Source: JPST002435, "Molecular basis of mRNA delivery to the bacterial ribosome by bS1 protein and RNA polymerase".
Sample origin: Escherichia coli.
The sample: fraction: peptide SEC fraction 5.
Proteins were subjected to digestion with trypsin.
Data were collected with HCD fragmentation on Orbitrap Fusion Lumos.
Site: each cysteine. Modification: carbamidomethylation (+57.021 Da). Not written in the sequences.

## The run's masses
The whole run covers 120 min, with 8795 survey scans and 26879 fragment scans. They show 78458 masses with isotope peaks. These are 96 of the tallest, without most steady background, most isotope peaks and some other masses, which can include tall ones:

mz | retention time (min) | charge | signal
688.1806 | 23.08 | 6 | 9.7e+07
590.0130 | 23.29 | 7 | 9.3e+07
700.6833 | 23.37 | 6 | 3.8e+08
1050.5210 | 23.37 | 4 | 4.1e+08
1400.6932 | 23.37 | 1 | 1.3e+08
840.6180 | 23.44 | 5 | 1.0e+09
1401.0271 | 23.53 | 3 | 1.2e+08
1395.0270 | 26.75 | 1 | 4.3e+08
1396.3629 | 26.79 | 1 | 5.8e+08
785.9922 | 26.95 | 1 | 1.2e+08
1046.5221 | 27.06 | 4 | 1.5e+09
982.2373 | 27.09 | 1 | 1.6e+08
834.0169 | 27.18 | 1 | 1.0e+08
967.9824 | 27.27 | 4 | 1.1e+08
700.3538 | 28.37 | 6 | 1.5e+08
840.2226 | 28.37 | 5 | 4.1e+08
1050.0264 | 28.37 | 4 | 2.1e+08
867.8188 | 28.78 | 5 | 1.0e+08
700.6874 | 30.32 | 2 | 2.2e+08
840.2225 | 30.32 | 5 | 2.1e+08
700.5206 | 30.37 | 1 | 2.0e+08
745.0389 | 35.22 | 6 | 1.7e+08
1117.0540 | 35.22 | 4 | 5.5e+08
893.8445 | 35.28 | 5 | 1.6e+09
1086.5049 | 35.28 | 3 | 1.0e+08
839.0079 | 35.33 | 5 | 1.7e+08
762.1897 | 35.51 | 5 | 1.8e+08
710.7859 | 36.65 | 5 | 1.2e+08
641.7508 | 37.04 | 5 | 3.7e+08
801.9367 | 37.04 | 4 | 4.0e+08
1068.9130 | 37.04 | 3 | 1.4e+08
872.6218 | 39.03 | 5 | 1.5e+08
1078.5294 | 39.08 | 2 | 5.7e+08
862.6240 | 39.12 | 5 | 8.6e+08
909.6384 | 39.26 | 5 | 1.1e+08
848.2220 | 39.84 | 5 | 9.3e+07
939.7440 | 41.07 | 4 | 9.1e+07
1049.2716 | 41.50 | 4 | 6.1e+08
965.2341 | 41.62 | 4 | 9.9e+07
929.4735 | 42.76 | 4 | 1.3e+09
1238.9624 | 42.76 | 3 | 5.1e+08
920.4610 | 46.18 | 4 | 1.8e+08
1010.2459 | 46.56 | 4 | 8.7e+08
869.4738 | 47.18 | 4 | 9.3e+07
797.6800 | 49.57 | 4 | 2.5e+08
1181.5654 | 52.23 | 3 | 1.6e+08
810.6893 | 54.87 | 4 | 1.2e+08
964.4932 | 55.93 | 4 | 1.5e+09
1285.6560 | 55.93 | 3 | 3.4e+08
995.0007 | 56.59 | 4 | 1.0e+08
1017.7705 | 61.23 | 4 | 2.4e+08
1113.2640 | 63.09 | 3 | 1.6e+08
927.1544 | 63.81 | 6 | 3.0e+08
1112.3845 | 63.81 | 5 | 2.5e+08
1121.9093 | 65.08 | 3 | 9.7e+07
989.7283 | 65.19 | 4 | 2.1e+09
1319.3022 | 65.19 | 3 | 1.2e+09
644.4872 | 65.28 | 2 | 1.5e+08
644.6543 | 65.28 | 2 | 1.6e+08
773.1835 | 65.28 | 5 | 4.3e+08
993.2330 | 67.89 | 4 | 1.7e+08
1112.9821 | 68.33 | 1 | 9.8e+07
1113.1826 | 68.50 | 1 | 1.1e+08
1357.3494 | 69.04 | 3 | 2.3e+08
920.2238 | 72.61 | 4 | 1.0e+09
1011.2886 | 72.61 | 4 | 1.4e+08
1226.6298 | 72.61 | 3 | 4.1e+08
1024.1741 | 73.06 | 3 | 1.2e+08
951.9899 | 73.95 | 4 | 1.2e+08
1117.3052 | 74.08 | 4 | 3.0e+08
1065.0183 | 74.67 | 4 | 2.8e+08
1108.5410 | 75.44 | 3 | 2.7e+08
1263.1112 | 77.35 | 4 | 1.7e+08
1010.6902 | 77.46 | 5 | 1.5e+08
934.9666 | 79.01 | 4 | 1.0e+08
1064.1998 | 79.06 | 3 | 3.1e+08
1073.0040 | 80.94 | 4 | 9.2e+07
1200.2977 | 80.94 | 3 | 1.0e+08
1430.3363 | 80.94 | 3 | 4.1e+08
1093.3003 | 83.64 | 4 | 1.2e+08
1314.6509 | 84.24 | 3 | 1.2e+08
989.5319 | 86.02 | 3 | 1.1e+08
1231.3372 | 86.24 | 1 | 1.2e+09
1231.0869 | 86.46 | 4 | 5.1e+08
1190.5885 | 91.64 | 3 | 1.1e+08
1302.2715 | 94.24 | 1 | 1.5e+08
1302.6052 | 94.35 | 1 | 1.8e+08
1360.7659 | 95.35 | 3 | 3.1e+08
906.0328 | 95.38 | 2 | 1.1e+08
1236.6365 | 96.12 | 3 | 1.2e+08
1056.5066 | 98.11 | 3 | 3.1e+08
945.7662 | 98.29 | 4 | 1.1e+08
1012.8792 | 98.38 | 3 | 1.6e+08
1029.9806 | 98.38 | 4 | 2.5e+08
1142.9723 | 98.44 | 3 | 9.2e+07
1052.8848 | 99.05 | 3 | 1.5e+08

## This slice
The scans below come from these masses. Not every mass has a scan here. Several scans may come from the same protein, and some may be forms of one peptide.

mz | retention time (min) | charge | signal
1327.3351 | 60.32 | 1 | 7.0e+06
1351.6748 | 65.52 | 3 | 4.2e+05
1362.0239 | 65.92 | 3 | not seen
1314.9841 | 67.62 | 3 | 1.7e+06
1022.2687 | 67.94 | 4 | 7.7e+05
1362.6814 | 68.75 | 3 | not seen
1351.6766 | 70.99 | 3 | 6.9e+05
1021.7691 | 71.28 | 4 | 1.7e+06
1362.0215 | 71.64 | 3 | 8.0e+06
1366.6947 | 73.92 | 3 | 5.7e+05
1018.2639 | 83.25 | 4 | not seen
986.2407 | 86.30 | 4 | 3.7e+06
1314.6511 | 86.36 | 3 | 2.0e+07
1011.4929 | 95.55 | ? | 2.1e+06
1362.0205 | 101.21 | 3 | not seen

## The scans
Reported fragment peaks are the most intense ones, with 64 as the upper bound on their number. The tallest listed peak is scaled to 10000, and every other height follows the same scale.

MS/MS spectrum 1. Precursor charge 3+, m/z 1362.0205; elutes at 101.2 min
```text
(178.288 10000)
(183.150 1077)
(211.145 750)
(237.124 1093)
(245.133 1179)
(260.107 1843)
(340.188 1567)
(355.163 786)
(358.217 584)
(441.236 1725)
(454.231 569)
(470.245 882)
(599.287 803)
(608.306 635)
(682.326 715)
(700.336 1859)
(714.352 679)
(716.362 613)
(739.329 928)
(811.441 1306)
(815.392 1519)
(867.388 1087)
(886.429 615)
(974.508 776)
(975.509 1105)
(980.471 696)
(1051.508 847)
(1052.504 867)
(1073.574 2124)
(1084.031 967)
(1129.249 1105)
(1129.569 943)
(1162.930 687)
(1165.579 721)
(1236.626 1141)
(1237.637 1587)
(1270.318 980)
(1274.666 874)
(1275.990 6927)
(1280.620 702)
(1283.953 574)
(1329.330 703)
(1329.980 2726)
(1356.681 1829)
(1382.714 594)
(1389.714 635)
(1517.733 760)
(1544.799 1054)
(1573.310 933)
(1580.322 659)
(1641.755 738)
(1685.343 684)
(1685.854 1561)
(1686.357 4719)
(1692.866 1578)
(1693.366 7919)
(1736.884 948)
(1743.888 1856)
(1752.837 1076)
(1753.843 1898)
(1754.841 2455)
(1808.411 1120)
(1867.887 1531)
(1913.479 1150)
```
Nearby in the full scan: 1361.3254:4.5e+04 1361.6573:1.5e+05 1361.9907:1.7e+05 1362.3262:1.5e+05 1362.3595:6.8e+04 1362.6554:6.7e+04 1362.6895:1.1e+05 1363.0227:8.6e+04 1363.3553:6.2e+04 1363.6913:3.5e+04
Best hit: VCPIETPEGPNIGLINSLSVYAQTNEYGFLE[Methyl]TPYRK
Probability: 10%
Could also be: VCPIETPEGPNIGLINSLSVYAQTNE[Methyl]YGFLETPYRK (10%); VCPIETPE[Methyl]GPNIGLINSLSVYAQTNEYGFLETPYRK (10%); VCPIETPEGPNIGLINSLSVYAQTNEYGFLETPYR[Methyl]K (5%)
Too few site-determining ions to place the modification firmly.
Explained peaks (best match):
```text
(178.288 10000) [?]
(183.150 1077) [?]
(211.145 750) [?]
(237.124 1093) [?]
(245.133 1179) [?]
(260.107 1843) [b2]
(340.188 1567) [?]
(355.163 786) [?]
(358.217 584) [?]
(441.236 1725) [?]
(454.231 569) [?]
(470.245 882) [b4]
(599.287 803) [b5]
(608.306 635) [?]
(682.326 715) [b6-H2O]
(700.336 1859) [b6]
(714.352 679) [?]
(716.362 613) [?]
(739.329 928) [?]
(811.441 1306) [?]
(815.392 1519) [?]
(867.388 1087) [?]
(886.429 615) [?]
(974.508 776) [?]
(975.509 1105) [?]
(980.471 696) [?]
(1051.508 847) [?]
(1052.504 867) [?]
(1073.574 2124) [?]
(1084.031 967) [?]
(1129.249 1105) [?]
(1129.569 943) [?]
(1162.930 687) [?]
(1165.579 721) [?]
(1236.626 1141) [?]
(1237.637 1587) [?]
(1270.318 980) [?]
(1274.666 874) [?]
(1275.990 6927) [?]
(1280.620 702) [?]
(1283.953 574) [?]
(1329.330 703) [?]
(1329.980 2726) [?]
(1356.681 1829) [?]
(1382.714 594) [?]
(1389.714 635) [?]
(1517.733 760) [?]
(1544.799 1054) [?]
(1573.310 933) [?]
(1580.322 659) [?]
(1641.755 738) [?]
(1685.343 684) [?]
(1685.854 1561) [?]
(1686.357 4719) [?]
(1692.866 1578) [y30 2+]
(1693.366 7919) [?]
(1736.884 948) [?]
(1743.888 1856) [?]
(1752.837 1076) [?]
(1753.843 1898) [?]
(1754.841 2455) [?]
(1808.411 1120) [?]
(1867.887 1531) [?]
(1913.479 1150) [?]
```

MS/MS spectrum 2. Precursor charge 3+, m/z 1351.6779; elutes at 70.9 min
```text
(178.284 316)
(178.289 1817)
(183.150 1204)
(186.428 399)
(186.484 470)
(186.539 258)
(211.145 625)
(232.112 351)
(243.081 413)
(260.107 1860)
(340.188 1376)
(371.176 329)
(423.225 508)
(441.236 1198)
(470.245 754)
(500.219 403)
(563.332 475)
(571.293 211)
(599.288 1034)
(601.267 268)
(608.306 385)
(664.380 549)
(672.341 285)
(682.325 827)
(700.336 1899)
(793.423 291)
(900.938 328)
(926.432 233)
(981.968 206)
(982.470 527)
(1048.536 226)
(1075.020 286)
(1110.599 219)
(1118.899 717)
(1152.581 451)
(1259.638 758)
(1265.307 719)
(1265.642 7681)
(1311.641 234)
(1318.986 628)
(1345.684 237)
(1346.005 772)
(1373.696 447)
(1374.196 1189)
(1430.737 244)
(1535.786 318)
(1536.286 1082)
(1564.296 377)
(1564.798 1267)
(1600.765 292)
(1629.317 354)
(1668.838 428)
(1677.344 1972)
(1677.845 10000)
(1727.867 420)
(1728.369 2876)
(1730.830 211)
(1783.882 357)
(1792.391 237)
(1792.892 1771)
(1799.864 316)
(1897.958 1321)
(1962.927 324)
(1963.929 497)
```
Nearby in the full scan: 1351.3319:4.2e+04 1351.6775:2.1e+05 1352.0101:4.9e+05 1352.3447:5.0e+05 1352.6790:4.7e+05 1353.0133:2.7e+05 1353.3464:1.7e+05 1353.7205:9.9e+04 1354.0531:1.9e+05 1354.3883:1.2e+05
Best hit: VCPIETPEGPNIGLINSLSVYAQTN[Ammonia-loss]EYGFLETPYRK
Probability: 30%
Explained peaks:
```text
(178.284 316) [?]
(178.289 1817) [?]
(183.150 1204) [?]
(186.428 399) [?]
(186.484 470) [?]
(186.539 258) [?]
(211.145 625) [?]
(232.112 351) [a2]
(243.081 413) [?]
(260.107 1860) [b2]
(340.188 1376) [internal PIE]
(371.176 329) [internal CPI]
(423.225 508) [?]
(441.236 1198) [internal PIET]
(470.245 754) [b4]
(500.219 403) [internal CPIE]
(563.332 475) [y4]
(571.293 211) [a5]
(599.288 1034) [b5]
(601.267 268) [?]
(608.306 385) [internal PEGPNI]
(664.380 549) [y5]
(672.341 285) [a6]
(682.325 827) [b6-H2O]
(700.336 1899) [b6]
(793.423 291) [y6]
(900.938 328) [?]
(926.432 233) [b8]
(981.968 206) [y16 2+]
(982.470 527) [?]
(1048.536 226) [?]
(1075.020 286) [y18 2+]
(1110.599 219) [y9]
(1118.899 717) [?]
(1152.581 451) [?]
(1259.638 758) [?]
(1265.307 719) [y34 3+]
(1265.642 7681) [?]
(1311.641 234) [?]
(1318.986 628) [?]
(1345.684 237) [?]
(1346.005 772) [precursor-NH3 3+]
(1373.696 447) [y24 2+]
(1374.196 1189) [y24 2+ isotope]
(1430.737 244) [?]
(1535.786 318) [y27 2+]
(1536.286 1082) [y27 2+ isotope]
(1564.296 377) [y28 2+]
(1564.798 1267) [y28 2+ isotope]
(1600.765 292) [y13]
(1629.317 354) [?]
(1668.838 428) [y30-NH3 2+]
(1677.344 1972) [y30 2+]
(1677.845 10000) [?]
(1727.867 420) [y31 2+]
(1728.369 2876) [?]
(1730.830 211) [?]
(1783.882 357) [y32-NH3 2+]
(1792.391 237) [y32 2+]
(1792.892 1771) [?]
(1799.864 316) [y15]
(1897.958 1321) [?]
(1962.927 324) [y16]
(1963.929 497) [y16 isotope]
```

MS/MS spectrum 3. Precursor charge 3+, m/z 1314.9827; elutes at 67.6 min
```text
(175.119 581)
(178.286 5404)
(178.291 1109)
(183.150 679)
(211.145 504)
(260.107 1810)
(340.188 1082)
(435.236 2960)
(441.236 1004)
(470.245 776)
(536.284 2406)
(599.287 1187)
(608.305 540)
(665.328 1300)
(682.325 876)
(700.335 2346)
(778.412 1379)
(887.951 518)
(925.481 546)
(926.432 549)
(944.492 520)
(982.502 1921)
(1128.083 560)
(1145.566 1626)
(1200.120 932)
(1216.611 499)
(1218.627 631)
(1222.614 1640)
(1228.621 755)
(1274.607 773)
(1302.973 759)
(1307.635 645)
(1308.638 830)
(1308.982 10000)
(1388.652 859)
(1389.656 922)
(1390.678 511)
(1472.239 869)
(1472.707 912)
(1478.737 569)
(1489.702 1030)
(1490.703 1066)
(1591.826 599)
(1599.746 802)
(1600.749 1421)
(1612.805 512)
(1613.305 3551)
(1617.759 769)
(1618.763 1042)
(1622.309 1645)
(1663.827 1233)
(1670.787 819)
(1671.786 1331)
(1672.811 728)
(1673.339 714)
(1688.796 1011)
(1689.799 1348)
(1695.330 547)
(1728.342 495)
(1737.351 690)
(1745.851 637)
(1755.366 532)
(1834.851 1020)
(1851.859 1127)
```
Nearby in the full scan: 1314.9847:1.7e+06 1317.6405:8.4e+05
Best hit: VCPIETPEGPN[Deamidated]IGLINSLSVYAQTNEYGFLETPYR
Probability: 45%
Could also be: VCPIETPEGPNIGLIN[Deamidated]SLSVYAQTNEYGFLETPYR (35%)
Too few site-determining ions to place the modification firmly.
Explained peaks (best match):
```text
(175.119 581) [y1]
(178.286 5404) [?]
(178.291 1109) [?]
(183.150 679) [internal PI-CO]
(211.145 504) [internal PI]
(260.107 1810) [b2]
(340.188 1082) [internal PIE]
(435.236 2960) [y3]
(441.236 1004) [internal PIET]
(470.245 776) [b4]
(536.284 2406) [y4]
(599.287 1187) [b5]
(608.305 540) [?]
(665.328 1300) [y5]
(682.325 876) [b6-H2O]
(700.335 2346) [b6]
(778.412 1379) [y6]
(887.951 518) [?]
(925.481 546) [y7]
(926.432 549) [b8]
(944.492 520) [?]
(982.502 1921) [y8]
(1128.083 560) [?]
(1145.566 1626) [y9]
(1200.120 932) [?]
(1216.611 499) [?]
(1218.627 631) [?]
(1222.614 1640) [?]
(1228.621 755) [?]
(1274.607 773) [y10]
(1302.973 759) [?]
(1307.635 645) [?]
(1308.638 830) [?]
(1308.982 10000) [precursor-H2O 3+]
(1388.652 859) [y11]
(1389.656 922) [y11 isotope]
(1390.678 511) [?]
(1472.239 869) [y26-NH3 2+]
(1472.707 912) [?]
(1478.737 569) [b14]
(1489.702 1030) [y12]
(1490.703 1066) [y12 isotope]
(1591.826 599) [?]
(1599.746 802) [y13-H2O]
(1600.749 1421) [y13-H2O isotope]
(1612.805 512) [?]
(1613.305 3551) [y29-H2O 2+]
(1617.759 769) [y13]
(1618.763 1042) [y13 isotope]
(1622.309 1645) [y29 2+]
(1663.827 1233) [y30-H2O 2+]
(1670.787 819) [y14-H2O]
(1671.786 1331) [y14-H2O isotope]
(1672.811 728) [y30 2+]
(1673.339 714) [?]
(1688.796 1011) [y14]
(1689.799 1348) [y14 isotope]
(1695.330 547) [?]
(1728.342 495) [y31-H2O 2+]
(1737.351 690) [y31 2+]
(1745.851 637) [?]
(1755.366 532) [?]
(1834.851 1020) [?]
(1851.859 1127) [y15]
```

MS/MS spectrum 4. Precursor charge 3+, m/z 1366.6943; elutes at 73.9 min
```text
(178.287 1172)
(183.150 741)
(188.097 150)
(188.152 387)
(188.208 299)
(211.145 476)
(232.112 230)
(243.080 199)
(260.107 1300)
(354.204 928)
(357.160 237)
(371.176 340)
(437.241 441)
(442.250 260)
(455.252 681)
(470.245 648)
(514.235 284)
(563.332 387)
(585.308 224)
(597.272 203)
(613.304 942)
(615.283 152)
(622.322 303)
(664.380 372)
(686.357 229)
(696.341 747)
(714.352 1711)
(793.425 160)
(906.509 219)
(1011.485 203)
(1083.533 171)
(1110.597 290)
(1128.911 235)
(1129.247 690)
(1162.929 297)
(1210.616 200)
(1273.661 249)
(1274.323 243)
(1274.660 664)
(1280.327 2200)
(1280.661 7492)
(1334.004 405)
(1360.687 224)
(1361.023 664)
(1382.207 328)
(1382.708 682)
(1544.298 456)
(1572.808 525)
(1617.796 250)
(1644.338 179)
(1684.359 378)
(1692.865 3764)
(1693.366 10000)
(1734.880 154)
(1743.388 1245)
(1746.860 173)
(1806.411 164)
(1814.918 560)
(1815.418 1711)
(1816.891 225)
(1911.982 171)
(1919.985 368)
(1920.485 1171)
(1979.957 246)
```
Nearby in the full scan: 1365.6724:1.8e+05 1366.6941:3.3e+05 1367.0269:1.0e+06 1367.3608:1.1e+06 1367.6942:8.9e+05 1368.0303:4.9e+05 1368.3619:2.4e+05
Best hit: VCPIE[Methyl]TPE[Methyl]GPNIGLINSLSVYAQTNEYGFLETPYRK
Probability: 90%
Explained peaks:
```text
(178.287 1172) [?]
(183.150 741) [?]
(188.097 150) [?]
(188.152 387) [?]
(188.208 299) [?]
(211.145 476) [?]
(232.112 230) [a2]
(243.080 199) [?]
(260.107 1300) [b2]
(354.204 928) [internal PIE[Methyl]]
(357.160 237) [b3]
(371.176 340) [internal CPI]
(437.241 441) [?]
(442.250 260) [a4]
(455.252 681) [internal PIE[Methyl]T]
(470.245 648) [b4]
(514.235 284) [internal CPIE[Methyl]]
(563.332 387) [y4]
(585.308 224) [a5]
(597.272 203) [?]
(613.304 942) [b5]
(615.283 152) [?]
(622.322 303) [internal PE[Methyl]GPNI]
(664.380 372) [y5]
(686.357 229) [a6]
(696.341 747) [b6-H2O]
(714.352 1711) [b6]
(793.425 160) [y6]
(906.509 219) [y7]
(1011.485 203) [b9]
(1083.533 171) [y18 2+]
(1110.597 290) [y9]
(1128.911 235) [?]
(1129.247 690) [?]
(1162.929 297) [?]
(1210.616 200) [?]
(1273.661 249) [y10]
(1274.323 243) [?]
(1274.660 664) [?]
(1280.327 2200) [y34 3+]
(1280.661 7492) [y34 3+ isotope]
(1334.004 405) [?]
(1360.687 224) [precursor-H2O 3+]
(1361.023 664) [precursor-NH3 3+]
(1382.207 328) [y24 2+]
(1382.708 682) [y24 2+ isotope]
(1544.298 456) [y27 2+]
(1572.808 525) [y28 2+]
(1617.796 250) [y13]
(1644.338 179) [y29 2+]
(1684.359 378) [y30-NH3 2+]
(1692.865 3764) [y30 2+]
(1693.366 10000) [y30 2+ isotope]
(1734.880 154) [y31-NH3 2+]
(1743.388 1245) [y31 2+]
(1746.860 173) [?]
(1806.411 164) [y32-NH3 2+]
(1814.918 560) [y32 2+]
(1815.418 1711) [y32 2+ isotope]
(1816.891 225) [y15]
(1911.982 171) [?]
(1919.985 368) [y34 2+]
(1920.485 1171) [y34 2+ isotope]
(1979.957 246) [y16]
```

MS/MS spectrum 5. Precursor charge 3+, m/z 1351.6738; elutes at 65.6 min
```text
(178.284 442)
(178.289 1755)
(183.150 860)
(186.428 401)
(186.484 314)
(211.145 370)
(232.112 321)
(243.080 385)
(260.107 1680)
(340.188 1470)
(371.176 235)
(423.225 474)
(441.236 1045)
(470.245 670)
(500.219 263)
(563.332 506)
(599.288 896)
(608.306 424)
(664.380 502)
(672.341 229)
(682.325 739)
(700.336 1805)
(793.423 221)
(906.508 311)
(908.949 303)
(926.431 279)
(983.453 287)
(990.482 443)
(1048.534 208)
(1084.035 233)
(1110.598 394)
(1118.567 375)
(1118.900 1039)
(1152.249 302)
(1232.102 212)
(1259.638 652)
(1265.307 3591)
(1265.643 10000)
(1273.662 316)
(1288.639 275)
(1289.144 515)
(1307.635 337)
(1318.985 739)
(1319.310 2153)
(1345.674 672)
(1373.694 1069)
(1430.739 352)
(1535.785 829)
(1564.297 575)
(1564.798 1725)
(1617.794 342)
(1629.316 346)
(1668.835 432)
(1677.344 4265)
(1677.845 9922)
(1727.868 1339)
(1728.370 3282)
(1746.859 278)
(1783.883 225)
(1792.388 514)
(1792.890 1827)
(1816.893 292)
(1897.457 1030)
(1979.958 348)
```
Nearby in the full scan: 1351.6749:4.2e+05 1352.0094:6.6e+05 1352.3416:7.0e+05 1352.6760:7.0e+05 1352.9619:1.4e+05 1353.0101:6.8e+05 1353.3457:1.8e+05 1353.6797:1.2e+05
Compared with scan 4, the neutral mass is about 45.06 Da lighter. The peaks in common include that scan's y5, y6, y7, y9, y10, y13, y15 and y16. Shifted by that mass, divided by the ion's charge: scan 4's y32 2+ to 1792.388, y34 2+ to 1897.457, y34 3+ to 1265.307.
Best hit: VCPIETPEGPNIGLIN[Ammonia-loss]SLSVYAQTNEYGFLETPYRK
Probability: 70%
Explained peaks:
```text
(178.284 442) [?]
(178.289 1755) [?]
(183.150 860) [?]
(186.428 401) [?]
(186.484 314) [?]
(211.145 370) [?]
(232.112 321) [a2]
(243.080 385) [?]
(260.107 1680) [b2]
(340.188 1470) [internal PIE]
(371.176 235) [internal CPI]
(423.225 474) [?]
(441.236 1045) [internal PIET]
(470.245 670) [b4]
(500.219 263) [internal CPIE]
(563.332 506) [y4]
(599.288 896) [b5]
(608.306 424) [internal PEGPNI]
(664.380 502) [y5]
(672.341 229) [a6]
(682.325 739) [b6-H2O]
(700.336 1805) [b6]
(793.423 221) [y6]
(906.508 311) [y7]
(908.949 303) [y15 2+]
(926.431 279) [b8]
(983.453 287) [b9]
(990.482 443) [y16 2+]
(1048.534 208) [?]
(1084.035 233) [?]
(1110.598 394) [y9]
(1118.567 375) [?]
(1118.900 1039) [?]
(1152.249 302) [?]
(1232.102 212) [y21 2+]
(1259.638 652) [?]
(1265.307 3591) [y34 3+]
(1265.643 10000) [y34 3+ isotope]
(1273.662 316) [y10]
(1288.639 275) [y22 2+]
(1289.144 515) [y22 2+ isotope]
(1307.635 337) [b12]
(1318.985 739) [?]
(1319.310 2153) [?]
(1345.674 672) [precursor-H2O 3+]
(1373.694 1069) [y24 2+]
(1430.739 352) [?]
(1535.785 829) [y27 2+]
(1564.297 575) [y28 2+]
(1564.798 1725) [y28 2+ isotope]
(1617.794 342) [y13]
(1629.316 346) [?]
(1668.835 432) [y30-NH3 2+]
(1677.344 4265) [y30 2+]
(1677.845 9922) [y30 2+ isotope]
(1727.868 1339) [y31 2+]
(1728.370 3282) [y31 2+ isotope]
(1746.859 278) [?]
(1783.883 225) [y32-NH3 2+]
(1792.388 514) [y32 2+]
(1792.890 1827) [y32 2+ isotope]
(1816.893 292) [y15]
(1897.457 1030) [y34 2+]
(1979.958 348) [y16]
```

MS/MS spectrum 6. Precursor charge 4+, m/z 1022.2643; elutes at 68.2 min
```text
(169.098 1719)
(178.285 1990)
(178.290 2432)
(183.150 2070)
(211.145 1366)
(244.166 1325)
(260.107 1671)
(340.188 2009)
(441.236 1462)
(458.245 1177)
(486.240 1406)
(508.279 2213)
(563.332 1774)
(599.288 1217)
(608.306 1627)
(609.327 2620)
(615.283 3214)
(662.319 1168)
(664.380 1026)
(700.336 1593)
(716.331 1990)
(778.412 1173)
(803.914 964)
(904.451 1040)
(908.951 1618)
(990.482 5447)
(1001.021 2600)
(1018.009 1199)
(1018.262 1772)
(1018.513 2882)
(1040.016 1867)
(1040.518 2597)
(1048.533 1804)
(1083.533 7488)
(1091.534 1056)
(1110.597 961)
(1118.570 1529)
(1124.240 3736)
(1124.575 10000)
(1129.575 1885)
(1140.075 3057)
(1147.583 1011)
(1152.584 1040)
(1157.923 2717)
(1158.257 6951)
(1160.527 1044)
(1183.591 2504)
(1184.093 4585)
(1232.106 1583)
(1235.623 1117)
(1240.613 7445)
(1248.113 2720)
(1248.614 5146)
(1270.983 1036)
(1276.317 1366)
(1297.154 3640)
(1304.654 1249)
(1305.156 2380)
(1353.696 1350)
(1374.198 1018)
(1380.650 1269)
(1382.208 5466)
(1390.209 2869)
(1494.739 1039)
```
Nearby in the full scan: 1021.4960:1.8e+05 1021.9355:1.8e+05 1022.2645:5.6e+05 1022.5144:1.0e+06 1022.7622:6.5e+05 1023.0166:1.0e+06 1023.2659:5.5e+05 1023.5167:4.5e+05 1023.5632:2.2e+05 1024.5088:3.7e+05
Best hit: VCP[Oxidation]IETPEGPNIGLINSLSVYAQTNEYGFLETPYRK
Probability: 30%
Explained peaks:
```text
(169.098 1719) [?]
(178.285 1990) [?]
(178.290 2432) [?]
(183.150 2070) [?]
(211.145 1366) [?]
(244.166 1325) [?]
(260.107 1671) [b2]
(340.188 2009) [?]
(441.236 1462) [internal IETP]
(458.245 1177) [a4]
(486.240 1406) [b4]
(508.279 2213) [?]
(563.332 1774) [y4]
(599.288 1217) [?]
(608.306 1627) [internal PEGPNI]
(609.327 2620) [?]
(615.283 3214) [b5]
(662.319 1168) [?]
(664.380 1026) [y5]
(700.336 1593) [?]
(716.331 1990) [b6]
(778.412 1173) [?]
(803.914 964) [?]
(904.451 1040) [?]
(908.951 1618) [y15 2+]
(990.482 5447) [y16 2+]
(1001.021 2600) [?]
(1018.009 1199) [precursor-NH3 4+]
(1018.262 1772) [precursor-NH3 4+ isotope]
(1018.513 2882) [precursor-NH3 4+ 2nd isotope]
(1040.016 1867) [y17 2+]
(1040.518 2597) [y17 2+ isotope]
(1048.533 1804) [?]
(1083.533 7488) [y18 2+]
(1091.534 1056) [?]
(1110.597 961) [y9]
(1118.570 1529) [?]
(1124.240 3736) [y30 3+]
(1124.575 10000) [y30 3+ isotope]
(1129.575 1885) [?]
(1140.075 3057) [y19 2+]
(1147.583 1011) [?]
(1152.584 1040) [?]
(1157.923 2717) [y31 3+]
(1158.257 6951) [y31 3+ isotope]
(1160.527 1044) [?]
(1183.591 2504) [y20 2+]
(1184.093 4585) [y20 2+ isotope]
(1232.106 1583) [y21-NH3 2+]
(1235.623 1117) [?]
(1240.613 7445) [y21 2+]
(1248.113 2720) [?]
(1248.614 5146) [?]
(1270.983 1036) [?]
(1276.317 1366) [y34 3+]
(1297.154 3640) [y22 2+]
(1304.654 1249) [?]
(1305.156 2380) [?]
(1353.696 1350) [y23 2+]
(1374.198 1018) [?]
(1380.650 1269) [b13]
(1382.208 5466) [y24 2+]
(1390.209 2869) [?]
(1494.739 1039) [?]
```

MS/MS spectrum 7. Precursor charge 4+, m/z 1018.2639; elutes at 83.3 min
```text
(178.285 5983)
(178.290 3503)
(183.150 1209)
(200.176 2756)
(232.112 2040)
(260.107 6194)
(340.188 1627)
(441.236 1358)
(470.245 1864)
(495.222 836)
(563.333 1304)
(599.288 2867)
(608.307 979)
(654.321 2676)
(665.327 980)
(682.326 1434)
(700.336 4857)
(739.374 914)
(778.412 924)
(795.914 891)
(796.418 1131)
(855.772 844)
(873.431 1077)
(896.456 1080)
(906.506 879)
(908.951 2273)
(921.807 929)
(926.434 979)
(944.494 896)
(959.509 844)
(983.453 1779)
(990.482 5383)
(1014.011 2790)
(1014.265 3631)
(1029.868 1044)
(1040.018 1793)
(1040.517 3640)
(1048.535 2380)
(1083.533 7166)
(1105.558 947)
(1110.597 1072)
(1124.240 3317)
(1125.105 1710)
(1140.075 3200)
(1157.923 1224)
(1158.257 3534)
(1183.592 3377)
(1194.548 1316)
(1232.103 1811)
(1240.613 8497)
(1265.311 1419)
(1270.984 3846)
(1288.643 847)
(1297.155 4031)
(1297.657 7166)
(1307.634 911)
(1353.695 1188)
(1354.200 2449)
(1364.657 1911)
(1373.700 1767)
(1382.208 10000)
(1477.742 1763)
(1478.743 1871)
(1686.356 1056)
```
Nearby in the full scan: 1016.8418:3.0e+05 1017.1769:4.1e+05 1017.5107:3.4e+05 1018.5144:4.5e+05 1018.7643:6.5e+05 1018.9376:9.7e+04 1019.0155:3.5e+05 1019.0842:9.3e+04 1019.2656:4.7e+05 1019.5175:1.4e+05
Against scan 4, the neutral mass is about 28.03 Da lighter. The peaks in common include scan 4's b2, b4, y4, y7, y9, y18 2+ and y24 2+. Moved by the same mass, divided by the ion's charge: that scan's b9 to 983.453, y34 3+ to 1270.984.
Best hit: VCPIETPEGPNIGLINSLSVYAQTNEYGFLETPYRK
Probability: 99%
Explained peaks:
```text
(178.285 5983) [?]
(178.290 3503) [?]
(183.150 1209) [?]
(200.176 2756) [?]
(232.112 2040) [a2]
(260.107 6194) [b2]
(340.188 1627) [internal PIE]
(441.236 1358) [internal PIET]
(470.245 1864) [b4]
(495.222 836) [internal PEGPN]
(563.333 1304) [y4]
(599.288 2867) [b5]
(608.307 979) [internal PEGPNI]
(654.321 2676) [?]
(665.327 980) [?]
(682.326 1434) [b6-H2O]
(700.336 4857) [b6]
(739.374 914) [?]
(778.412 924) [?]
(795.914 891) [?]
(796.418 1131) [?]
(855.772 844) [?]
(873.431 1077) [y14 2+]
(896.456 1080) [?]
(906.506 879) [y7]
(908.951 2273) [y15 2+]
(921.807 929) [y24 3+]
(926.434 979) [b8]
(944.494 896) [?]
(959.509 844) [y25 3+]
(983.453 1779) [b9]
(990.482 5383) [y16 2+]
(1014.011 2790) [precursor-NH3 4+]
(1014.265 3631) [precursor-NH3 4+ isotope]
(1029.868 1044) [y27 3+]
(1040.018 1793) [y17 2+]
(1040.517 3640) [y17 2+ isotope]
(1048.535 2380) [?]
(1083.533 7166) [y18 2+]
(1105.558 947) [?]
(1110.597 1072) [y9]
(1124.240 3317) [y30 3+]
(1125.105 1710) [?]
(1140.075 3200) [y19 2+]
(1157.923 1224) [y31 3+]
(1158.257 3534) [y31 3+ isotope]
(1183.592 3377) [y20 2+]
(1194.548 1316) [b11]
(1232.103 1811) [y21-NH3 2+]
(1240.613 8497) [y21 2+]
(1265.311 1419) [?]
(1270.984 3846) [y34 3+]
(1288.643 847) [y22-NH3 2+]
(1297.155 4031) [y22 2+]
(1297.657 7166) [y22 2+ isotope]
(1307.634 911) [b12]
(1353.695 1188) [y23 2+]
(1354.200 2449) [y23 2+ isotope]
(1364.657 1911) [b13]
(1373.700 1767) [y24-NH3 2+]
(1382.208 10000) [y24 2+]
(1477.742 1763) [b14]
(1478.743 1871) [b14 isotope]
(1686.356 1056) [?]
```

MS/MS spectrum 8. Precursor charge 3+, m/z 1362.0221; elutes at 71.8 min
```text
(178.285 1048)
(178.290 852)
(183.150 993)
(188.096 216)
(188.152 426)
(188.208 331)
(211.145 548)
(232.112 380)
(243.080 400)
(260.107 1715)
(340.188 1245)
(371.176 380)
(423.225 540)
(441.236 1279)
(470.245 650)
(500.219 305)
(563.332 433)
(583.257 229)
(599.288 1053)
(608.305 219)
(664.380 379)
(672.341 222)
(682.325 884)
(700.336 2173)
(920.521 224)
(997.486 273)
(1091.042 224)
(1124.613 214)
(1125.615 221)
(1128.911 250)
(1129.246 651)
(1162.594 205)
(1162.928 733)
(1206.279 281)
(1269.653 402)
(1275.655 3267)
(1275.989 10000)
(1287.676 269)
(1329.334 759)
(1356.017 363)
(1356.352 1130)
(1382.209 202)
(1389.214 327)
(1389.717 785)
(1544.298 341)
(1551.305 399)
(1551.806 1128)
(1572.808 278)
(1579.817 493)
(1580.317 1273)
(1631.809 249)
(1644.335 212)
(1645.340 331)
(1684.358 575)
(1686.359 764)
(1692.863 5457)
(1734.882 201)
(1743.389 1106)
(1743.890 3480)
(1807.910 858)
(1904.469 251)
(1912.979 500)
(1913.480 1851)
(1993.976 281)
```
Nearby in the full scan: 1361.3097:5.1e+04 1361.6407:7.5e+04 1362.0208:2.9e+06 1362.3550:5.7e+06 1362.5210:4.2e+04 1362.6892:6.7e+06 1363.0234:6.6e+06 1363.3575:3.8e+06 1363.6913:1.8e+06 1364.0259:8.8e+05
Best hit: VCPIETPEGPNIGLINSLSVYAQTNEYGFLE[Methyl]TPYRK
Probability: 40%
Explained peaks:
```text
(178.285 1048) [?]
(178.290 852) [?]
(183.150 993) [?]
(188.096 216) [?]
(188.152 426) [?]
(188.208 331) [?]
(211.145 548) [?]
(232.112 380) [a2]
(243.080 400) [?]
(260.107 1715) [b2]
(340.188 1245) [internal PIE]
(371.176 380) [internal CPI]
(423.225 540) [?]
(441.236 1279) [internal PIET]
(470.245 650) [b4]
(500.219 305) [internal CPIE]
(563.332 433) [y4]
(583.257 229) [?]
(599.288 1053) [b5]
(608.305 219) [internal PEGPNI]
(664.380 379) [y5]
(672.341 222) [a6]
(682.325 884) [b6-H2O]
(700.336 2173) [b6]
(920.521 224) [y7]
(997.486 273) [y16 2+]
(1091.042 224) [?]
(1124.613 214) [y9]
(1125.615 221) [y9 isotope]
(1128.911 250) [?]
(1129.246 651) [?]
(1162.594 205) [?]
(1162.928 733) [?]
(1206.279 281) [?]
(1269.653 402) [?]
(1275.655 3267) [y34 3+]
(1275.989 10000) [y34 3+ isotope]
(1287.676 269) [y10]
(1329.334 759) [?]
(1356.017 363) [precursor-H2O 3+]
(1356.352 1130) [precursor-NH3 3+]
(1382.209 202) [?]
(1389.214 327) [y24 2+]
(1389.717 785) [y24 2+ isotope]
(1544.298 341) [?]
(1551.305 399) [y27 2+]
(1551.806 1128) [y27 2+ isotope]
(1572.808 278) [b15-H2O]
(1579.817 493) [y28 2+]
(1580.317 1273) [y28 2+ isotope]
(1631.809 249) [y13]
(1644.335 212) [y29 2+]
(1645.340 331) [?]
(1684.358 575) [y30-NH3 2+]
(1686.359 764) [?]
(1692.863 5457) [y30 2+]
(1734.882 201) [y31-NH3 2+]
(1743.389 1106) [y31 2+]
(1743.890 3480) [y31 2+ isotope]
(1807.910 858) [y32 2+]
(1904.469 251) [y34-NH3 2+]
(1912.979 500) [y34 2+]
(1913.480 1851) [y34 2+ isotope]
(1993.976 281) [y16]
```

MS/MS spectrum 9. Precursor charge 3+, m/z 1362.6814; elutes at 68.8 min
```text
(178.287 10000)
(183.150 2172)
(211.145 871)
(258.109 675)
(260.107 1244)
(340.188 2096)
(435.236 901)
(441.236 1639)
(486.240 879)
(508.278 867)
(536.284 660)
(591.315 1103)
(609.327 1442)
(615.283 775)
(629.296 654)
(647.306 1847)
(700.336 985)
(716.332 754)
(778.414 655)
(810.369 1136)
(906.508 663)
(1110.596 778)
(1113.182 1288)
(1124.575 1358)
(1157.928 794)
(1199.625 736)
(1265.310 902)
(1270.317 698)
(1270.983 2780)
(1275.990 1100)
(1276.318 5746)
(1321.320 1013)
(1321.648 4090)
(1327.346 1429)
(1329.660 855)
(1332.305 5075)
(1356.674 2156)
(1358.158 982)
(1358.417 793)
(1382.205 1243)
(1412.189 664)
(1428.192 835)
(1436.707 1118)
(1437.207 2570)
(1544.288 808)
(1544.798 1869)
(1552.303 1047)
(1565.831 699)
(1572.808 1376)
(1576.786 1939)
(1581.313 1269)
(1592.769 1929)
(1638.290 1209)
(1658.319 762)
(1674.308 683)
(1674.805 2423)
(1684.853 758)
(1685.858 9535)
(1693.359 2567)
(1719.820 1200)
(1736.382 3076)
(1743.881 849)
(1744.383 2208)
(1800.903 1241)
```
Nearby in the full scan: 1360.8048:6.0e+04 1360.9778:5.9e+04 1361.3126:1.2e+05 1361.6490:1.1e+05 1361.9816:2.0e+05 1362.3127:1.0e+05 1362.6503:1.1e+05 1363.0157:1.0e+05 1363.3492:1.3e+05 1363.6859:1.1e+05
Best hit: VCP[Oxidation]IETPEGPNIGLINSLSVYAQTNEYGFLETPYRK
Probability: 40%
Explained peaks:
```text
(178.287 10000) [?]
(183.150 2172) [?]
(211.145 871) [?]
(258.109 675) [?]
(260.107 1244) [b2]
(340.188 2096) [?]
(435.236 901) [?]
(441.236 1639) [internal IETP]
(486.240 879) [b4]
(508.278 867) [?]
(536.284 660) [?]
(591.315 1103) [?]
(609.327 1442) [?]
(615.283 775) [b5]
(629.296 654) [?]
(647.306 1847) [?]
(700.336 985) [?]
(716.332 754) [b6]
(778.414 655) [?]
(810.369 1136) [?]
(906.508 663) [y7]
(1110.596 778) [y9]
(1113.182 1288) [?]
(1124.575 1358) [?]
(1157.928 794) [?]
(1199.625 736) [?]
(1265.310 902) [?]
(1270.317 698) [?]
(1270.983 2780) [?]
(1275.990 1100) [?]
(1276.318 5746) [y34 3+]
(1321.320 1013) [?]
(1321.648 4090) [?]
(1327.346 1429) [?]
(1329.660 855) [y35 3+]
(1332.305 5075) [?]
(1356.674 2156) [precursor-H2O 3+]
(1358.158 982) [?]
(1358.417 793) [?]
(1382.205 1243) [y24 2+]
(1412.189 664) [?]
(1428.192 835) [?]
(1436.707 1118) [?]
(1437.207 2570) [?]
(1544.288 808) [y27 2+]
(1544.798 1869) [y27 2+ isotope]
(1552.303 1047) [?]
(1565.831 699) [?]
(1572.808 1376) [y28 2+]
(1576.786 1939) [?]
(1581.313 1269) [?]
(1592.769 1929) [?]
(1638.290 1209) [?]
(1658.319 762) [?]
(1674.308 683) [?]
(1674.805 2423) [?]
(1684.853 758) [?]
(1685.858 9535) [y30 2+]
(1693.359 2567) [?]
(1719.820 1200) [?]
(1736.382 3076) [y31 2+]
(1743.881 849) [?]
(1744.383 2208) [?]
(1800.903 1241) [y32 2+]
```

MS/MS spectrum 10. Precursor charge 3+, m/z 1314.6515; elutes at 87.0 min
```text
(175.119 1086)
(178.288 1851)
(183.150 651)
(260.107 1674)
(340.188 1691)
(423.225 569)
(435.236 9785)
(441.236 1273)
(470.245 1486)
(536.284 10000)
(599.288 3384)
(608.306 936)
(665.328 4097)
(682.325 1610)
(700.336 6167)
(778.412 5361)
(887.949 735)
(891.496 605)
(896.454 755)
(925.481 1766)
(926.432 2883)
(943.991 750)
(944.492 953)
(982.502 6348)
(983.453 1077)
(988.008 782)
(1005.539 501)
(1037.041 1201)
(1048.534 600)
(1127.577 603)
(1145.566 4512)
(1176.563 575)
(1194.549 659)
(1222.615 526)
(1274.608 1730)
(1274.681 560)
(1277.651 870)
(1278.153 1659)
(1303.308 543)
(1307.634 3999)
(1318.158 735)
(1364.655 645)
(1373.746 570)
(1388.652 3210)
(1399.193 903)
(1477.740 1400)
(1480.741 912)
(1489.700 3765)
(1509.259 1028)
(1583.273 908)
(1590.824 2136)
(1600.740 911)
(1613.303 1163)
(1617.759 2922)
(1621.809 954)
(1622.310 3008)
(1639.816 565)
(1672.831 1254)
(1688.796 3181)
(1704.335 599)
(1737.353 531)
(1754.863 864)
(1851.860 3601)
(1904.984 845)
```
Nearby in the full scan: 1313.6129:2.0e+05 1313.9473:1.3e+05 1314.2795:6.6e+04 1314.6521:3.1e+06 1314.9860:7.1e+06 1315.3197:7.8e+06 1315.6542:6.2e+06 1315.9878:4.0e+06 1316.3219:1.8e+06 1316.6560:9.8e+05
Against scan 7, the neutral mass is about 128.09 Da lighter. Recurring here: that scan's b5, b6, b8, b9, b11, b12, b13 and b14. Moved by the same mass, divided by the ion's charge: scan 7's y4 to 435.236 (y3 here), y7 to 778.412 (y6 here), y9 to 982.502 (y8 here), y21 2+ to 1176.563 (y20 2+ here), y24 2+ to 1318.158 (y23 2+ here).
Best hit: VCPIETPEGPNIGLINSLSVYAQTNEYGFLETPYR
Probability: 99%
Explained peaks:
```text
(175.119 1086) [y1]
(178.288 1851) [?]
(183.150 651) [?]
(260.107 1674) [b2]
(340.188 1691) [internal PIE]
(423.225 569) [?]
(435.236 9785) [y3]
(441.236 1273) [internal PIET]
(470.245 1486) [b4]
(536.284 10000) [y4]
(599.288 3384) [b5]
(608.306 936) [internal PEGPNI]
(665.328 4097) [y5]
(682.325 1610) [b6-H2O]
(700.336 6167) [b6]
(778.412 5361) [y6]
(887.949 735) [?]
(891.496 605) [?]
(896.454 755) [?]
(925.481 1766) [y7]
(926.432 2883) [b8]
(943.991 750) [?]
(944.492 953) [?]
(982.502 6348) [y8]
(983.453 1077) [b9]
(988.008 782) [?]
(1005.539 501) [?]
(1037.041 1201) [?]
(1048.534 600) [?]
(1127.577 603) [?]
(1145.566 4512) [y9]
(1176.563 575) [y20 2+]
(1194.549 659) [b11]
(1222.615 526) [?]
(1274.608 1730) [y10]
(1274.681 560) [?]
(1277.651 870) [?]
(1278.153 1659) [?]
(1303.308 543) [?]
(1307.634 3999) [b12]
(1318.158 735) [y23 2+]
(1364.655 645) [b13]
(1373.746 570) [?]
(1388.652 3210) [y11]
(1399.193 903) [?]
(1477.740 1400) [b14]
(1480.741 912) [?]
(1489.700 3765) [y12]
(1509.259 1028) [?]
(1583.273 908) [?]
(1590.824 2136) [b15]
(1600.740 911) [y13-NH3]
(1613.303 1163) [y29-NH3 2+]
(1617.759 2922) [y13]
(1621.809 954) [y29 2+]
(1622.310 3008) [y29 2+ isotope]
(1639.816 565) [?]
(1672.831 1254) [?]
(1688.796 3181) [y14]
(1704.335 599) [?]
(1737.353 531) [?]
(1754.863 864) [?]
(1851.860 3601) [y15]
(1904.984 845) [b18]
```

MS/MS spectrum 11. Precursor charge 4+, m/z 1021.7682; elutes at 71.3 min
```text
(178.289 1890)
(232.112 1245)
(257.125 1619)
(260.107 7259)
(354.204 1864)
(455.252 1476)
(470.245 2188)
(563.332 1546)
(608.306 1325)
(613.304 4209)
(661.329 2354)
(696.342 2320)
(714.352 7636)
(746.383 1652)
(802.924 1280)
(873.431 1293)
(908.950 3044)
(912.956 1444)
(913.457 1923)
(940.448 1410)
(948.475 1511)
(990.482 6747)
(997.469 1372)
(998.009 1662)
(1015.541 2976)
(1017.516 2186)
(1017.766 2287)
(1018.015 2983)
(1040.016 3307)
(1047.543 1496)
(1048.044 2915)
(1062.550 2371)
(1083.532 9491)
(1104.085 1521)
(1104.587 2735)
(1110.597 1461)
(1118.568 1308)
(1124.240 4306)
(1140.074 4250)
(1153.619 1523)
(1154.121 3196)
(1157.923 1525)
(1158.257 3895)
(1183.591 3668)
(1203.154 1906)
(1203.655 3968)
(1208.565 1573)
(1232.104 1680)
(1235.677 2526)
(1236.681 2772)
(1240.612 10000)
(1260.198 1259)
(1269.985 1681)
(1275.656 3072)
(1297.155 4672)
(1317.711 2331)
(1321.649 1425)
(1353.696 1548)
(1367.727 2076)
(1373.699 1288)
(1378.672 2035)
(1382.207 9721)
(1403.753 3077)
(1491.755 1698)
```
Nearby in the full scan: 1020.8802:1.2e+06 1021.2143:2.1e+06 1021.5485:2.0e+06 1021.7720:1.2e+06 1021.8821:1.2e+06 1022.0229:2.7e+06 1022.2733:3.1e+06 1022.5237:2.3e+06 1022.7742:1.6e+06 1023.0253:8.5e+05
Against scan 4, the neutral mass is about 14.02 Da lighter. Recurring here: that scan's b2, b4, b5, b6, y4, y9, y18 2+ and y24 2+. Moved by the same mass, divided by the ion's charge: scan 4's b9 to 997.469, y34 3+ to 1275.656.
Best hit: VCPIE[Methyl]TPEGPNIGLINSLSVYAQTNEYGFLETPYRK
Probability: 90%
Explained peaks:
```text
(178.289 1890) [?]
(232.112 1245) [a2]
(257.125 1619) [?]
(260.107 7259) [b2]
(354.204 1864) [internal PIE[Methyl]]
(455.252 1476) [internal PIE[Methyl]T]
(470.245 2188) [b4]
(563.332 1546) [y4]
(608.306 1325) [internal PEGPNI]
(613.304 4209) [b5]
(661.329 2354) [?]
(696.342 2320) [b6-H2O]
(714.352 7636) [b6]
(746.383 1652) [?]
(802.924 1280) [?]
(873.431 1293) [y14 2+]
(908.950 3044) [y15 2+]
(912.956 1444) [?]
(913.457 1923) [?]
(940.448 1410) [b8]
(948.475 1511) [?]
(990.482 6747) [y16 2+]
(997.469 1372) [b9]
(998.009 1662) [?]
(1015.541 2976) [?]
(1017.516 2186) [precursor-NH3 4+]
(1017.766 2287) [precursor-NH3 4+ isotope]
(1018.015 2983) [precursor-NH3 4+ 2nd isotope]
(1040.016 3307) [y17 2+]
(1047.543 1496) [?]
(1048.044 2915) [?]
(1062.550 2371) [?]
(1083.532 9491) [y18 2+]
(1104.085 1521) [?]
(1104.587 2735) [?]
(1110.597 1461) [y9]
(1118.568 1308) [?]
(1124.240 4306) [y30 3+]
(1140.074 4250) [y19 2+]
(1153.619 1523) [?]
(1154.121 3196) [?]
(1157.923 1525) [y31 3+]
(1158.257 3895) [y31 3+ isotope]
(1183.591 3668) [y20 2+]
(1203.154 1906) [?]
(1203.655 3968) [?]
(1208.565 1573) [b11]
(1232.104 1680) [y21-NH3 2+]
(1235.677 2526) [?]
(1236.681 2772) [?]
(1240.612 10000) [y21 2+]
(1260.198 1259) [?]
(1269.985 1681) [?]
(1275.656 3072) [y34 3+]
(1297.155 4672) [y22 2+]
(1317.711 2331) [?]
(1321.649 1425) [b12]
(1353.696 1548) [y23 2+]
(1367.727 2076) [?]
(1373.699 1288) [y24-NH3 2+]
(1378.672 2035) [b13]
(1382.207 9721) [y24 2+]
(1403.753 3077) [?]
(1491.755 1698) [b14]
```

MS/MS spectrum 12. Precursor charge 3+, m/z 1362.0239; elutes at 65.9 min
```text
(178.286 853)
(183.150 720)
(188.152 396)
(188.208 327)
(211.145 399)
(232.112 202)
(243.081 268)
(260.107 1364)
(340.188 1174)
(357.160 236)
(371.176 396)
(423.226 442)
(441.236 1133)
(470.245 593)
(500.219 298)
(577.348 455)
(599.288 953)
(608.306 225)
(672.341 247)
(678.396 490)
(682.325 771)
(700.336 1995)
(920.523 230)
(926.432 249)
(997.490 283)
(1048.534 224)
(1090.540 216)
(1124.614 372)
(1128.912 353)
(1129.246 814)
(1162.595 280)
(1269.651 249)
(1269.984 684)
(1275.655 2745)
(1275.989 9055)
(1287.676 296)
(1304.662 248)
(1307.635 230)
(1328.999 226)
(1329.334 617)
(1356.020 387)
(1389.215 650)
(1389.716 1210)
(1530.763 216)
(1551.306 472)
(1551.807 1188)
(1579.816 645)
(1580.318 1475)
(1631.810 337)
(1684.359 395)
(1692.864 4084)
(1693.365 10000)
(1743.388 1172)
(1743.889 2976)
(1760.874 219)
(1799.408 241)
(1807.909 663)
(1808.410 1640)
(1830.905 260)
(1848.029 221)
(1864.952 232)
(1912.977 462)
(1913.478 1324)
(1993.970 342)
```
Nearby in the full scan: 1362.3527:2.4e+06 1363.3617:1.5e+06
The same neutral mass as scan 11, in a different charge state, but 5 min earlier. A modification may sit on another residue here, which would move the fragments between the two sites. Recurring here: scan 11's b2, b4 and y34 3+.
Best hit: VCPIETPEGPNIGLINSLSVYAQTNEYGFLETPYR[Methyl]K
Probability: 85%
Explained peaks:
```text
(178.286 853) [?]
(183.150 720) [?]
(188.152 396) [?]
(188.208 327) [?]
(211.145 399) [?]
(232.112 202) [a2]
(243.081 268) [?]
(260.107 1364) [b2]
(340.188 1174) [internal PIE]
(357.160 236) [b3]
(371.176 396) [internal CPI]
(423.226 442) [?]
(441.236 1133) [internal PIET]
(470.245 593) [b4]
(500.219 298) [internal CPIE]
(577.348 455) [y4]
(599.288 953) [b5]
(608.306 225) [internal PEGPNI]
(672.341 247) [a6]
(678.396 490) [y5]
(682.325 771) [b6-H2O]
(700.336 1995) [b6]
(920.523 230) [y7]
(926.432 249) [b8]
(997.490 283) [y16 2+]
(1048.534 224) [?]
(1090.540 216) [y18 2+]
(1124.614 372) [y9]
(1128.912 353) [?]
(1129.246 814) [?]
(1162.595 280) [?]
(1269.651 249) [?]
(1269.984 684) [?]
(1275.655 2745) [y34 3+]
(1275.989 9055) [y34 3+ isotope]
(1287.676 296) [y10]
(1304.662 248) [?]
(1307.635 230) [b12]
(1328.999 226) [y35 3+]
(1329.334 617) [y35 3+ isotope]
(1356.020 387) [precursor-H2O 3+]
(1389.215 650) [y24 2+]
(1389.716 1210) [y24 2+ isotope]
(1530.763 216) [y12]
(1551.306 472) [y27 2+]
(1551.807 1188) [y27 2+ isotope]
(1579.816 645) [y28 2+]
(1580.318 1475) [y28 2+ isotope]
(1631.810 337) [y13]
(1684.359 395) [y30-NH3 2+]
(1692.864 4084) [y30 2+]
(1693.365 10000) [y30 2+ isotope]
(1743.388 1172) [y31 2+]
(1743.889 2976) [y31 2+ isotope]
(1760.874 219) [?]
(1799.408 241) [y32-NH3 2+]
(1807.909 663) [y32 2+]
(1808.410 1640) [y32 2+ isotope]
(1830.905 260) [y15]
(1848.029 221) [?]
(1864.952 232) [?]
(1912.977 462) [y34 2+]
(1913.478 1324) [y34 2+ isotope]
(1993.970 342) [y16]
```

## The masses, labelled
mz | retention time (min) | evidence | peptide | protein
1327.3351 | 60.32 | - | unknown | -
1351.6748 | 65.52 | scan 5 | VCPIETPEGPNIGLIN[Ammonia-loss]SLSVYAQTNEYGFLETPYRK (uncertain) | rpoB, if the peptide is right
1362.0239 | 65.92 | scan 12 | VCPIETPEGPNIGLINSLSVYAQTNEYGFLETPYR[Methyl]K | rpoB
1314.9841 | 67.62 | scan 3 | VCPIETPEGPN[Deamidated]IGLINSLSVYAQTNEYGFLETPYR (only a guess) | rpoB, if the peptide is right
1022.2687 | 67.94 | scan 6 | VCP[Oxidation]IETPEGPNIGLINSLSVYAQTNEYGFLETPYRK (only a guess) | rpoB, if the peptide is right
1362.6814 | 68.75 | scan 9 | VCP[Oxidation]IETPEGPNIGLINSLSVYAQTNEYGFLETPYRK (only a guess) | rpoB, if the peptide is right
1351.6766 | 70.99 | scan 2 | VCPIETPEGPNIGLINSLSVYAQTN[Ammonia-loss]EYGFLETPYRK (only a guess) | rpoB, if the peptide is right
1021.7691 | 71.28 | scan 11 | VCPIE[Methyl]TPEGPNIGLINSLSVYAQTNEYGFLETPYRK | rpoB
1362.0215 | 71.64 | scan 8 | VCPIETPEGPNIGLINSLSVYAQTNEYGFLE[Methyl]TPYRK (only a guess) | rpoB, if the peptide is right
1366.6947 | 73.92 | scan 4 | VCPIE[Methyl]TPE[Methyl]GPNIGLINSLSVYAQTNEYGFLETPYRK | rpoB
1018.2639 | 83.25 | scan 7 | VCPIETPEGPNIGLINSLSVYAQTNEYGFLETPYRK | rpoB
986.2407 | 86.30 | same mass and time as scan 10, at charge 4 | VCPIETPEGPNIGLINSLSVYAQTNEYGFLETPYR | rpoB
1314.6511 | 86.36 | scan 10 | VCPIETPEGPNIGLINSLSVYAQTNEYGFLETPYR | rpoB
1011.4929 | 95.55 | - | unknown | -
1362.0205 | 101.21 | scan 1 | VCPIETPEGPNIGLINSLSVYAQTNEYGFLE[Methyl]TPYRK (only a guess) | rpoB, if the peptide is right

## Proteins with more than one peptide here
- Scans 4, 7, 10, 11 and 12: 2 peptides of DNA-directed RNA polymerase subunit beta (rpoB, P0A8V4). These scans cover residues 558-593 of its 1342 residues. Scans 1, 2, 3, 5, 6, 8 and 9 may belong here too.